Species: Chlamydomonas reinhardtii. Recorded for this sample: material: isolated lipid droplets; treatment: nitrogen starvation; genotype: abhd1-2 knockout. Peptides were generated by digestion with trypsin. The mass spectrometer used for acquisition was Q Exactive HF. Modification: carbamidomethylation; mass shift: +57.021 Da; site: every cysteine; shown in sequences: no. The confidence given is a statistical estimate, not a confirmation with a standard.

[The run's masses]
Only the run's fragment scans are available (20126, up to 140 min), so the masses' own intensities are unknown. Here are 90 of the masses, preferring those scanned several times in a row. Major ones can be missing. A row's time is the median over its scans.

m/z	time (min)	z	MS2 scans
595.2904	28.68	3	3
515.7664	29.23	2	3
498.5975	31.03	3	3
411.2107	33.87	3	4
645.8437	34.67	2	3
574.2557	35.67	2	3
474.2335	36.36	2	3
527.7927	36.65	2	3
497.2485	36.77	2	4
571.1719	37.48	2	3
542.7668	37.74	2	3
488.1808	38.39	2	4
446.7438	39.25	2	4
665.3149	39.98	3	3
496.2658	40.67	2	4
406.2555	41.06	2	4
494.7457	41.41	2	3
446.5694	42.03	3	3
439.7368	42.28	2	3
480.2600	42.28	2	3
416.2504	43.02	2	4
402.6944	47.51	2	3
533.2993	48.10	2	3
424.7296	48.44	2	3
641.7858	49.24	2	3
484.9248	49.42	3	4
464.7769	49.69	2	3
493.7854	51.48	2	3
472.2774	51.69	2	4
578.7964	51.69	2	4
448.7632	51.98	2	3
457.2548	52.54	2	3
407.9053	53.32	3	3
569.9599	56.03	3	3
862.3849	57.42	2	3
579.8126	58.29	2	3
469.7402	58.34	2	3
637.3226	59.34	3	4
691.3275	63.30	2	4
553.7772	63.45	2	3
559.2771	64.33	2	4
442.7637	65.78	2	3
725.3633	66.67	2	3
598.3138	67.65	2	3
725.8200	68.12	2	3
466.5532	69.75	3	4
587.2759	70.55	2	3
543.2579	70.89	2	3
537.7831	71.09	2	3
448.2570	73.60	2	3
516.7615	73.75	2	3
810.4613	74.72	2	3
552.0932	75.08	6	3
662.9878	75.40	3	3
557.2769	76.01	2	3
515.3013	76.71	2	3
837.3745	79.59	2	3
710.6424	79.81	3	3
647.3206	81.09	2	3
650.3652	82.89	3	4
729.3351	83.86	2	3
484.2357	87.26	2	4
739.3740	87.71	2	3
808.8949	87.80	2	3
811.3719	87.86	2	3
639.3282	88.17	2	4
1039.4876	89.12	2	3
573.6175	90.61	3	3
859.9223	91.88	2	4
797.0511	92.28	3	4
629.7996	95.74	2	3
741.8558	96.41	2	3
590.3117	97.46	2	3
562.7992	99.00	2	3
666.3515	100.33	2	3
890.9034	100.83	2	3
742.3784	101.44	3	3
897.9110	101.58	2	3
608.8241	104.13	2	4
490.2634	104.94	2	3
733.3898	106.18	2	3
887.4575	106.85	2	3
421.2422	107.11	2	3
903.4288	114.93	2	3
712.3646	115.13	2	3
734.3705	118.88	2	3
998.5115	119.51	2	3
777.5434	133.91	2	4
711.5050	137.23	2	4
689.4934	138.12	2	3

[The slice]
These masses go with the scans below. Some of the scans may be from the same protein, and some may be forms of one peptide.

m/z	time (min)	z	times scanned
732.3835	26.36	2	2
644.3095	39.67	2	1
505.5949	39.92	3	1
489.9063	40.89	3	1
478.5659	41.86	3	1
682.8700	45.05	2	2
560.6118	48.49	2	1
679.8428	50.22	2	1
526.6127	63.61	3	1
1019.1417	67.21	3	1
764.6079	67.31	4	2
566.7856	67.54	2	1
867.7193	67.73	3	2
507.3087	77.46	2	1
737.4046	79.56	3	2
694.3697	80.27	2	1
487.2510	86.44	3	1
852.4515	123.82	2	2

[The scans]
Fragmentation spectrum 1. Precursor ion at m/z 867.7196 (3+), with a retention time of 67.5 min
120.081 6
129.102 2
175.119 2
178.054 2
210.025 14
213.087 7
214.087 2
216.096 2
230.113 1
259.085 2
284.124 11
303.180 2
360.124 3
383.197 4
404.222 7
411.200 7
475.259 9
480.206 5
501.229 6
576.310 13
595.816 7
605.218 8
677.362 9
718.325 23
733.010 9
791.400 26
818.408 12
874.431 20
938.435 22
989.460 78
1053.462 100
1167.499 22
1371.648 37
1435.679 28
Proposed sequence: NEKEEELFM(+15.99)PDAVDM(+15.99)NTTATQR (high, 99%)
Fragment annotation: 120.081 immonium F, 175.119 y(1), 213.087 PD internal, 216.096 a(2), 230.113 TQ internal, 284.124 PDA internal, 303.180 y(2), 360.124 M(+15.99)PD internal, 404.222 y(3), 475.259 y(4), 501.229 b(4), 576.310 y(5), 677.362 y(6), 718.325 y(13)++, 791.400 y(7), 938.435 y(8), 989.460 y(9)-CH4SO, 1053.462 y(9), 1371.648 y(13)-CH4SO

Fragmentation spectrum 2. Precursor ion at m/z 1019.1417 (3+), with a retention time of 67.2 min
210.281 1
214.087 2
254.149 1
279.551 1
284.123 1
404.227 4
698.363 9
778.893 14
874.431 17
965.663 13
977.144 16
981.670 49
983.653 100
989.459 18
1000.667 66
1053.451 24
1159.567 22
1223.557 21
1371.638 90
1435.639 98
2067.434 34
Proposed sequence: NALRNEKEEELFM(+15.99)PDAVDM(+15.99)NTTATQR (low, 60%); else something else (low, 40%)
Fragment annotation: 284.123 PDA internal, 404.227 y(3), 698.363 b(6), 874.431 y(8)-CH4SO, 989.459 y(9)-CH4SO, 1053.451 y(9), 1159.567 y(11)-CH4SO, 1223.557 y(11), 1371.638 y(13)-CH4SO, 1435.639 y(13)

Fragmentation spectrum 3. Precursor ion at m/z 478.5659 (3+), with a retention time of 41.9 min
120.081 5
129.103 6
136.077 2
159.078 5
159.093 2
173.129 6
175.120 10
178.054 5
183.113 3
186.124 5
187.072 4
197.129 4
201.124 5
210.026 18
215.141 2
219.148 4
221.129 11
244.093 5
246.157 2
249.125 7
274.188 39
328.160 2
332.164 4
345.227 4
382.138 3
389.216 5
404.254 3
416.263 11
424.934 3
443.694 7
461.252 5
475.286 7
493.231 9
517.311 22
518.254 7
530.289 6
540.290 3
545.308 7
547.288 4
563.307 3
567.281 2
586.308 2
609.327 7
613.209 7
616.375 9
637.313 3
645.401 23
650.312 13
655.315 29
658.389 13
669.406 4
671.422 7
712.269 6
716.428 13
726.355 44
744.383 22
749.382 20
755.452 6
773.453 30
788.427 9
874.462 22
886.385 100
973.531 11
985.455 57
Proposed sequence: VTTFVCAHEDVR (high, 99%)
Fragment annotation: 120.081 immonium F, 173.129 a(2), 175.120 y(1), 183.113 b(2)-H2O, 201.124 b(2), 221.129 TF-CO internal, 249.125 TF internal, 274.188 y(2), 328.160 y(5)++, 382.138 HED internal, 389.216 y(3), 443.694 y(7)++, 493.231 y(8)++, 518.254 y(4), 637.313 y(5)-H2O, 655.315 y(5), 726.355 y(6), 886.385 y(7), 985.455 y(8)

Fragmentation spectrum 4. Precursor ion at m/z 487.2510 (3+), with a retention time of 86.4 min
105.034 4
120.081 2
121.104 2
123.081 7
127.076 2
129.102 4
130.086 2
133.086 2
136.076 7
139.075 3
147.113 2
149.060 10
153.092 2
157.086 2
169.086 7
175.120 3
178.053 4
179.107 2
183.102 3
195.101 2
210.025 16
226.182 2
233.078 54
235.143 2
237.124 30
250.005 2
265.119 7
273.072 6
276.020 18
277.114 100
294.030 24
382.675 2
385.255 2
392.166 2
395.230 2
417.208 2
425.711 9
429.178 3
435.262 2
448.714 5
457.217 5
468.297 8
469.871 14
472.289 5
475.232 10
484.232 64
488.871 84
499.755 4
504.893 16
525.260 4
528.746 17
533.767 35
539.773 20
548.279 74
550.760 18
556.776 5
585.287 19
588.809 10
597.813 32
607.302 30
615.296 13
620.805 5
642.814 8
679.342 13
Proposed sequence: none found

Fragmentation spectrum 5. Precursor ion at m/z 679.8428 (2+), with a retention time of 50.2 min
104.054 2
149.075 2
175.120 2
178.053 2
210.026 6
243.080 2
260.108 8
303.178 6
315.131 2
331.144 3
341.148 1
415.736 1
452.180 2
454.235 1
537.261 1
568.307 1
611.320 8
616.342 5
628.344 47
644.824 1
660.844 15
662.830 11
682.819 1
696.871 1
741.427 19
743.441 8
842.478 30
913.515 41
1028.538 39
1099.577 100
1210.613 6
Proposed sequence: MQADATLPVEQR (high, 99%)
Fragment annotation: 104.054 immonium M, 175.120 y(1), 243.080 b(2)-NH3, 260.108 b(2), 303.178 y(2), 315.131 QAD internal, 331.144 b(3), 611.320 y(5)-NH3, 628.344 y(5), 741.427 y(6), 842.478 y(7), 913.515 y(8), 1028.538 y(9), 1099.577 y(10), 1210.613 y(11)-NH3

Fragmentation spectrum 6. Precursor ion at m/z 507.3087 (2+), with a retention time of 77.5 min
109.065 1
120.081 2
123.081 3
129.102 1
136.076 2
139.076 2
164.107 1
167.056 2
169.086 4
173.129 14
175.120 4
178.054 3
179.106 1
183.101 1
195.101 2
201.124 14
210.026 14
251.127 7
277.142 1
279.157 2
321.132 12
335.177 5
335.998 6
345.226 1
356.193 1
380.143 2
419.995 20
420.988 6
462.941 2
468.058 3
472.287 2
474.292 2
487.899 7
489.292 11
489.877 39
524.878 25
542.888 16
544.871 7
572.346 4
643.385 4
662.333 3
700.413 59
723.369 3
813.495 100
Proposed sequence: TVLGANLGLR (high, 99%)
Fragment annotation: 173.129 a(2), 175.120 y(1), 201.124 b(2), 345.226 y(3), 356.193 LGAN internal, 572.346 y(5), 643.385 y(6), 700.413 y(7), 813.495 y(8)

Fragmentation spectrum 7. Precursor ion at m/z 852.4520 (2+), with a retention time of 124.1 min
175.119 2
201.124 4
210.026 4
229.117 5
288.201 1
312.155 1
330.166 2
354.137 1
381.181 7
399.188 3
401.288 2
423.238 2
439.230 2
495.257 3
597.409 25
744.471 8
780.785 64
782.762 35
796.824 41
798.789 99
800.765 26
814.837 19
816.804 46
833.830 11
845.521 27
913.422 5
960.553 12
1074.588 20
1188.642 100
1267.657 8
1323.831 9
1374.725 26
Proposed sequence: DLTSVNNDTFPVIIR (high, 99%)
Fragment annotation: 175.119 y(1), 201.124 a(2), 229.117 b(2), 288.201 y(2), 312.155 b(3)-H2O, 330.166 b(3), 399.188 b(4)-H2O, 401.288 y(3), 597.409 y(5), 744.471 y(6), 845.521 y(7), 960.553 y(8), 1074.588 y(9), 1188.642 y(10), 1374.725 y(12)

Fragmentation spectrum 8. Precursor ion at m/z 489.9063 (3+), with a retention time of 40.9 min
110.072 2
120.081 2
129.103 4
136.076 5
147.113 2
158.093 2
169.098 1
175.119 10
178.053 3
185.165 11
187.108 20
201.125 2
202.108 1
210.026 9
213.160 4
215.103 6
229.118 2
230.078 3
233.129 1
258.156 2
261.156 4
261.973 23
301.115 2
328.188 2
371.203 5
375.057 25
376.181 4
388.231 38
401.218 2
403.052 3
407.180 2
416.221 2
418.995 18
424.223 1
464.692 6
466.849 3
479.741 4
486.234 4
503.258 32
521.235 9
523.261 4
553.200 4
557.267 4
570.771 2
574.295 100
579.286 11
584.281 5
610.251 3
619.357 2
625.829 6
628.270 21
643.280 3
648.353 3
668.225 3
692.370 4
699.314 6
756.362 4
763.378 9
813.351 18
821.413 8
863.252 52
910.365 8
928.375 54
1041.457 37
Proposed sequence: DVIVIDNAHDDGGK (high, 99%)
Fragment annotation: 110.072 immonium H, 129.103 y(1)-H2O, 147.113 y(1), 187.108 a(2), 215.103 b(2), 230.078 DGG internal, 261.156 y(3), 301.115 DNA internal, 328.188 b(3), 376.181 y(4), 407.180 y(8)++, 464.692 y(9)++, 521.235 y(10)++, 570.771 y(11)++, 628.270 y(6), 699.314 y(7), 813.351 y(8), 910.365 y(9)-H2O, 928.375 y(9), 1041.457 y(10)

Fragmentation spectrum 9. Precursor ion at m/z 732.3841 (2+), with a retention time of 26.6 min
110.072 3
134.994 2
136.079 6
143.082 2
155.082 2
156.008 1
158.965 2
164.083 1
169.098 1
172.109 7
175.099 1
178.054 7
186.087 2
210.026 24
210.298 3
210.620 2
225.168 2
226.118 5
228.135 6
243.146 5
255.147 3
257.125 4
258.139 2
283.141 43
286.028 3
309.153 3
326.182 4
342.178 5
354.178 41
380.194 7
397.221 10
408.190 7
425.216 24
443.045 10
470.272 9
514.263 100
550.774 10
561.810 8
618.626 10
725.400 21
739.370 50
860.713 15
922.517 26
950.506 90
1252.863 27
Proposed sequence: INNKSPAPGAPGQAAA (fairly high, 90%)
Fragment annotation: 143.082 y(2)-H2O, 155.082 PG internal, 169.098 PA internal, 186.087 GQ internal, 226.118 APG internal, 228.135 b(2), 243.146 NK internal, 257.125 GQA internal, 283.141 PGQ internal, 342.178 b(3), 354.178 APGQ internal, 380.194 PGAPG internal, 425.216 PGQAA internal, 470.272 b(4), 514.263 y(6), 725.400 b(7), 739.370 y(9), 922.517 a(10), 950.506 b(10)

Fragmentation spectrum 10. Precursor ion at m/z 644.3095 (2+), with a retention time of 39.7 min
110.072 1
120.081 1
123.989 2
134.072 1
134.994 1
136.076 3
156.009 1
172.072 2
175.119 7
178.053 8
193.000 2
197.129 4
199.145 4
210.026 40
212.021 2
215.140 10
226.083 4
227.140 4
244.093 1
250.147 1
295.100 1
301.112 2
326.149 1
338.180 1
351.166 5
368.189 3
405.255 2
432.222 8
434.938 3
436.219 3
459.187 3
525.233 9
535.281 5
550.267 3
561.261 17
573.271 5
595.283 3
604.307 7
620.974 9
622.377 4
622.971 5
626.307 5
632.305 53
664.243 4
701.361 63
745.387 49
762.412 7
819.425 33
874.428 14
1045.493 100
Proposed sequence: EIGNELAEQER (high, 99%)
Fragment annotation: 172.072 GN internal, 175.119 y(1), 215.140 a(2), 226.083 NE-H2O internal, 244.093 NE internal, 432.222 y(3), 525.233 b(5)-H2O, 561.261 y(4), 632.305 y(5), 745.387 y(6), 874.428 y(7), 1045.493 y(9)

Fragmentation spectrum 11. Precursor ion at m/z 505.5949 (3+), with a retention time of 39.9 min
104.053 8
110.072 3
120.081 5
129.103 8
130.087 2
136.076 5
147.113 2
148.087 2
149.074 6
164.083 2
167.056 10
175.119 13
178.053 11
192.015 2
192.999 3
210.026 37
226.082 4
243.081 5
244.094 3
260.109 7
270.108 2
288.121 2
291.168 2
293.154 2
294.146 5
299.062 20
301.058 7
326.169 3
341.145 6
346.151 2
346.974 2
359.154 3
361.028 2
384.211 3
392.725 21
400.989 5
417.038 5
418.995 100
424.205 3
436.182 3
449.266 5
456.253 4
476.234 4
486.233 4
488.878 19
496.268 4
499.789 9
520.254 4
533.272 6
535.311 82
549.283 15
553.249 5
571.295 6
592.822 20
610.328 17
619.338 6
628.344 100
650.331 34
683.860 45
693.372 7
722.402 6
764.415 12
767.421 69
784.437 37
Compared with scan 5, the neutral mass is about 156.09 Da heavier. The peaks in common include scan 5's b(2) and y(1). Moved by the same mass: that scan's y(5) to 784.437 (y(6) here).
Proposed sequence: MQADATLPVEQRR (high, 99%)
Fragment annotation: 104.053 immonium M, 175.119 y(1), 243.081 b(2)-NH3, 260.109 b(2), 270.108 DAT-H2O internal, 288.121 DAT internal, 326.169 PVE internal, 359.154 ADAT internal, 384.211 y(6)-NH3++, 392.725 y(6)++, 449.266 y(7)++, 499.789 y(8)++, 535.311 y(9)++, 571.295 y(4)-NH3, 592.822 y(10)++, 610.328 PVEQR internal, 619.338 y(11)-H2O++, 628.344 y(11)++, 683.860 y(12)-NH3++, 767.421 y(6)-NH3, 784.437 y(6)

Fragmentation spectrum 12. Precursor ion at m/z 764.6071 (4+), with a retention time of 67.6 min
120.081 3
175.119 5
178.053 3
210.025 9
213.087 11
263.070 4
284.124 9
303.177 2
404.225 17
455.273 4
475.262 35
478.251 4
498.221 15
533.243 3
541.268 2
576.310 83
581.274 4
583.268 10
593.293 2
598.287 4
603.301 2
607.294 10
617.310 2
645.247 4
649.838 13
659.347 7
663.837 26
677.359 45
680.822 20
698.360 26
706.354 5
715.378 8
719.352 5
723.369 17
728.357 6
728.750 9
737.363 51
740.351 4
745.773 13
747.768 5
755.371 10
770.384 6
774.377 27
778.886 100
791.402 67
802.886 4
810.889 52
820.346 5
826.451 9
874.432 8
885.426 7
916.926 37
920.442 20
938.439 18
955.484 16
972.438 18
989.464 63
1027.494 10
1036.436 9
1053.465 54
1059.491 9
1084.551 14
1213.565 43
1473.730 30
Relative to scan 1, this peptide measures about 454.26 Da heavier. Shared peaks include scan 1's y(2), y(3), y(4), y(5), y(6), y(7), y(8) and y(9).
Proposed sequence: NALRNEKEEELFM(+15.99)PDAVDM(+15.99)NTTATQR (high, 99%)
Fragment annotation: 120.081 immonium F, 175.119 y(1), 213.087 PD internal, 263.070 DM(+15.99) internal, 284.124 PDA internal, 303.177 y(2), 404.225 y(3), 455.273 b(4), 475.262 y(4), 478.251 b(8)++, 498.221 PDAVD internal, 576.310 y(5), 598.287 b(10)-H2O++, 607.294 b(10)++, 659.347 y(6)-H2O, 663.837 b(11)++, 677.359 y(6), 698.360 b(6), 728.357 b(12)-H2O++, 737.363 b(12)++, 774.377 y(7)-NH3, 791.402 y(7), 810.889 b(13)++, 826.451 b(7), 916.926 b(15)++, 938.439 y(8), 989.464 y(9)-CH4SO, 1036.436 y(9)-NH3, 1053.465 y(9), 1059.491 b(18)++, 1084.551 b(9), 1473.730 b(12)

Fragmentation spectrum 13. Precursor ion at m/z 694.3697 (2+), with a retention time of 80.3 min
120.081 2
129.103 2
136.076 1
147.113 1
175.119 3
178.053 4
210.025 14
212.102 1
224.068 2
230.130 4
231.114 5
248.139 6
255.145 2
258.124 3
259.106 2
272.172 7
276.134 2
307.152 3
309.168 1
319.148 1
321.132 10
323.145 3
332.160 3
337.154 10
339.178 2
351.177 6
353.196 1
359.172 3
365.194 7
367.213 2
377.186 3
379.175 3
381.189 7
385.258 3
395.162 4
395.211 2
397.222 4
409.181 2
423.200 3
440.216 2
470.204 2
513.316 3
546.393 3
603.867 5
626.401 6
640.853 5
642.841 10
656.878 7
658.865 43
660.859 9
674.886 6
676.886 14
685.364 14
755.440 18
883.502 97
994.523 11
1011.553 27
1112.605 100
Proposed sequence: QFTQGAELQLPR (high, 99%)
Fragment annotation: 120.081 immonium F, 175.119 y(1), 248.139 a(2), 255.145 y(2)-NH3, 258.124 b(2)-H2O, 259.106 b(2)-NH3, 272.172 y(2), 276.134 b(2), 359.172 b(3)-H2O, 377.186 b(3), 385.258 y(3), 513.316 y(4), 626.401 y(5), 685.364 parent-H2O++, 755.440 y(6), 883.502 y(8), 994.523 y(9)-NH3, 1011.553 y(9), 1112.605 y(10)

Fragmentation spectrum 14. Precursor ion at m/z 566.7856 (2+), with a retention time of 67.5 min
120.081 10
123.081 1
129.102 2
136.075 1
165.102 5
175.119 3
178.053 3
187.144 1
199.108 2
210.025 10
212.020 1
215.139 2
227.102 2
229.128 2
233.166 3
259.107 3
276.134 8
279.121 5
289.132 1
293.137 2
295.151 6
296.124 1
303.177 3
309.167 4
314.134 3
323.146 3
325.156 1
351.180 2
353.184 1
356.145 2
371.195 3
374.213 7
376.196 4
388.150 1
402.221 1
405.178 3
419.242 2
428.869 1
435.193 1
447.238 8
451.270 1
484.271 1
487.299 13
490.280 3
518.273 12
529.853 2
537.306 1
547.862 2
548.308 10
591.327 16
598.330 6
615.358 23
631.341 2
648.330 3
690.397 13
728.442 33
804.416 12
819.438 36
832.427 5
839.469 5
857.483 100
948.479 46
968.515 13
Proposed sequence: SPEEVTALMR (high, 99%)
Fragment annotation: 175.119 y(1), 289.132 y(2)-NH3, 296.124 b(3)-H2O, 314.134 b(3), 356.145 PEE internal, 402.221 y(3)-NH3, 419.242 y(3), 490.280 y(4), 591.327 y(5), 690.397 y(6), 819.438 y(7), 948.479 y(8)
Likely also present: FQELQLAAGR (2+), giving 276.134 b(2), 303.177 y(3), 374.213 y(4), 405.178 b(3), 487.299 y(5), 615.358 y(6), 728.442 y(7), 857.483 y(8)

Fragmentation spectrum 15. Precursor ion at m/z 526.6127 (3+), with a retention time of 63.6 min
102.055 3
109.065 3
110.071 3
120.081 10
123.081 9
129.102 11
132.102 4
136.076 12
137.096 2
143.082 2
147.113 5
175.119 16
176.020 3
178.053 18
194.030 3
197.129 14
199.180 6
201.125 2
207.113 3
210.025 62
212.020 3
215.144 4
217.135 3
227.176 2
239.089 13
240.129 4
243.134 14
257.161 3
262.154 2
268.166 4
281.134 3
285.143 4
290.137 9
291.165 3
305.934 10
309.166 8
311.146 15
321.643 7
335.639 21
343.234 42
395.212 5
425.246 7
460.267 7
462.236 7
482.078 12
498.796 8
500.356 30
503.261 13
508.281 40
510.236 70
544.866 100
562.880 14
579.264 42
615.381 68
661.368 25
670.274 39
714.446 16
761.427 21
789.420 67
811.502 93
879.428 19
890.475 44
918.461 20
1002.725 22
Proposed sequence: TRHDCPPVDLLVR (high, 99%)
Fragment annotation: 110.071 immonium H, 175.119 y(1), 257.161 y(2)-NH3, 335.639 b(5)++, 395.212 b(3), 500.356 y(4), 510.236 b(4), 615.381 y(5), 670.274 b(5), 714.446 y(6), 811.502 y(7)

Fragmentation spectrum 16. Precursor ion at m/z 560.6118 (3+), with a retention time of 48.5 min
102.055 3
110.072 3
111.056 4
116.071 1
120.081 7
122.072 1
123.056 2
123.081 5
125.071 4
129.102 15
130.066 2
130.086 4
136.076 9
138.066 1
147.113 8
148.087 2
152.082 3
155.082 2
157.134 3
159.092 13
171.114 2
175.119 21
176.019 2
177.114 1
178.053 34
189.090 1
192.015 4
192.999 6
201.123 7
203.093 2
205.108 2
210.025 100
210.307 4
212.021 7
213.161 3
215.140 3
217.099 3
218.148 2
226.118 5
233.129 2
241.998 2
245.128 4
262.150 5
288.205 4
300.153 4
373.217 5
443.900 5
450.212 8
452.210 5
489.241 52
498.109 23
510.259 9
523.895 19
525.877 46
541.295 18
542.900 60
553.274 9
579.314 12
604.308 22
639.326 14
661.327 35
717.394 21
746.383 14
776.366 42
Proposed sequence: KVTM(+15.99)QIWDTAGQER with an M+1 precursor (low, 60%); else something else (low, 40%)
Fragment annotation: 102.055 immonium E, 159.092 immonium W, 175.119 y(1), 245.128 y(4)++, 489.241 y(4), 604.308 b(5), 661.327 y(6), 717.394 b(6), 776.366 y(7)

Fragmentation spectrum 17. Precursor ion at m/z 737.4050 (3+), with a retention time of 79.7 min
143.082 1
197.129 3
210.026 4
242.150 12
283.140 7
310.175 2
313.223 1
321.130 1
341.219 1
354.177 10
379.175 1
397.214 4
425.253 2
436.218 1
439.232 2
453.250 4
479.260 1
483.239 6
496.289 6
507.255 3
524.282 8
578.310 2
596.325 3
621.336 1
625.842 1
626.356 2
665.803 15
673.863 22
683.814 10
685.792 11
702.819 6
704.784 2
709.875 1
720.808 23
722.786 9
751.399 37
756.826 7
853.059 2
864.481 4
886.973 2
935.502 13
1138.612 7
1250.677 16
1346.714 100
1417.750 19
Proposed sequence: AAVVPGQAVAPPCKIPASVSYK (fairly high, 90%)
Fragment annotation: 143.082 b(2), 197.129 VP internal, 242.150 b(3), 283.140 PGQ internal, 310.175 y(2), 313.223 a(4), 341.219 b(4), 354.177 PGQA internal, 397.214 y(3), 483.239 PPCK internal, 524.282 PGQAVA internal, 596.325 PPCKI internal, 673.863 b(14)++, 751.399 y(7), 864.481 b(10), 886.973 y(17)++, 935.502 y(18)++, 1346.714 b(14), 1417.750 y(13)

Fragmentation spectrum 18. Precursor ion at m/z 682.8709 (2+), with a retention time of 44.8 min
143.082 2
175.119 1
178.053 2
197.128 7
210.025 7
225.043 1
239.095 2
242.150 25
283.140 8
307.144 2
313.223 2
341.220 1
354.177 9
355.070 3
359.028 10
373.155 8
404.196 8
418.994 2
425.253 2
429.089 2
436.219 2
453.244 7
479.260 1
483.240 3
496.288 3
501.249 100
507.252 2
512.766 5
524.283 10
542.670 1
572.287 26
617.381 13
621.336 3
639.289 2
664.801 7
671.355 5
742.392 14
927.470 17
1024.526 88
Compared with scan 17, the neutral mass is about 845.47 Da lighter. The peaks in common include scan 17's b(2), b(3) and b(4). Shifted by that mass, divided by the ion's charge: scan 17's y(13) to 572.287 (y(5) here), y(18)++ to 512.766 (y(10)++ here).
Proposed sequence: AAVVPGQAVAPPCK (high, 99%)
Fragment annotation: 143.082 b(2), 197.128 VP internal, 242.150 b(3), 283.140 PGQ internal, 307.144 y(2), 313.223 a(4), 341.220 b(4), 354.177 PGQA internal, 404.196 y(3), 453.244 PGQAV internal, 483.240 y(4)-H2O, 501.249 y(4), 512.766 y(10)++, 524.283 PGQAVA internal, 572.287 y(5), 671.355 y(6), 742.392 y(7), 927.470 y(9), 1024.526 y(10)

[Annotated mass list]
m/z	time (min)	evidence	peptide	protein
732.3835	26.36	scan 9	INNKSPAPGAPGQAAA	RING-type E3 ubiquitin transferase (A8IE95)
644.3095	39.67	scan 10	EIGNELAEQER	Syntaxin 6 (Q8S4W5)
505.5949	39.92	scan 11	MQADATLPVEQRR	Mitochondrial substrate carrier protein (A0A2K3CVN0)
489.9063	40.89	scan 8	DVIVIDNAHDDGGK	YPTC6
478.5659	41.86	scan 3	VTTFVCAHEDVR	RING-type E3 ubiquitin transferase (A8IE95)
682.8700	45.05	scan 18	AAVVPGQAVAPPCK	LhcI-5
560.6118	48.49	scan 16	KVTM(+15.99)QIWDTAGQER with an M+1 precursor (uncertain)	YPTC5, if the peptide is right
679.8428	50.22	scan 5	MQADATLPVEQR	Mitochondrial substrate carrier protein (A0A2K3CVN0)
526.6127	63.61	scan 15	TRHDCPPVDLLVR	Alkyl transferase (A0A2K3DMU4)
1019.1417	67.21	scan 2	NALRNEKEEELFM(+15.99)PDAVDM(+15.99)NTTATQR (uncertain)	YPTC5, if the peptide is right
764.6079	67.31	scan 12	NALRNEKEEELFM(+15.99)PDAVDM(+15.99)NTTATQR	YPTC5
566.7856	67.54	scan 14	SPEEVTALMR	Alkyl transferase (A0A2K3DMU4)
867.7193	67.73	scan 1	NEKEEELFM(+15.99)PDAVDM(+15.99)NTTATQR	YPTC5
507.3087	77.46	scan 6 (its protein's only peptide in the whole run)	TVLGANLGLR	FCP1 homology domain-containing protein (A0A2K3DPV7) (rests on one peptide)
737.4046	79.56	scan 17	AAVVPGQAVAPPCKIPASVSYK	LhcI-5
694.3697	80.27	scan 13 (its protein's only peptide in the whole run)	QFTQGAELQLPR	DUF202 domain-containing protein (A8IKM0) (rests on one peptide)
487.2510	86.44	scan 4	unassigned	-
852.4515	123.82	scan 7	DLTSVNNDTFPVIIR	RING-type E3 ubiquitin transferase (A8IE95)

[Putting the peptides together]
- Scans 1 and 12: 2 peptides of GTP-binding protein YPTC5 (YPTC5, Q39573). These scans cover residues 175-200 of its 206 residues. Scans 2 and 16 may belong here too.
- Scans 3, 7 and 9: 3 peptides of RING-type E3 ubiquitin transferase (CHLRE_03g173900v5, A8IE95). These scans cover residues 143-154, 199-213 and 353-368 of its 368 residues.
- Scans 5 and 11: 2 peptides of Mitochondrial substrate carrier protein (CHLRE_16g672650v5, A0A2K3CVN0). These scans cover residues 109-121 of its 275 residues.
- Scans 14 and 15: 2 peptides of Alkyl transferase (CHLRE_06g263289v5, A0A2K3DMU4). These scans cover residues 96-105 and 206-218 of its 462 residues.
- Scans 17 and 18: 2 peptides of Chlorophyll a-b binding protein, chloroplastic (LhcI-5, Q75VY6). These scans cover residues 221-242 of its 257 residues.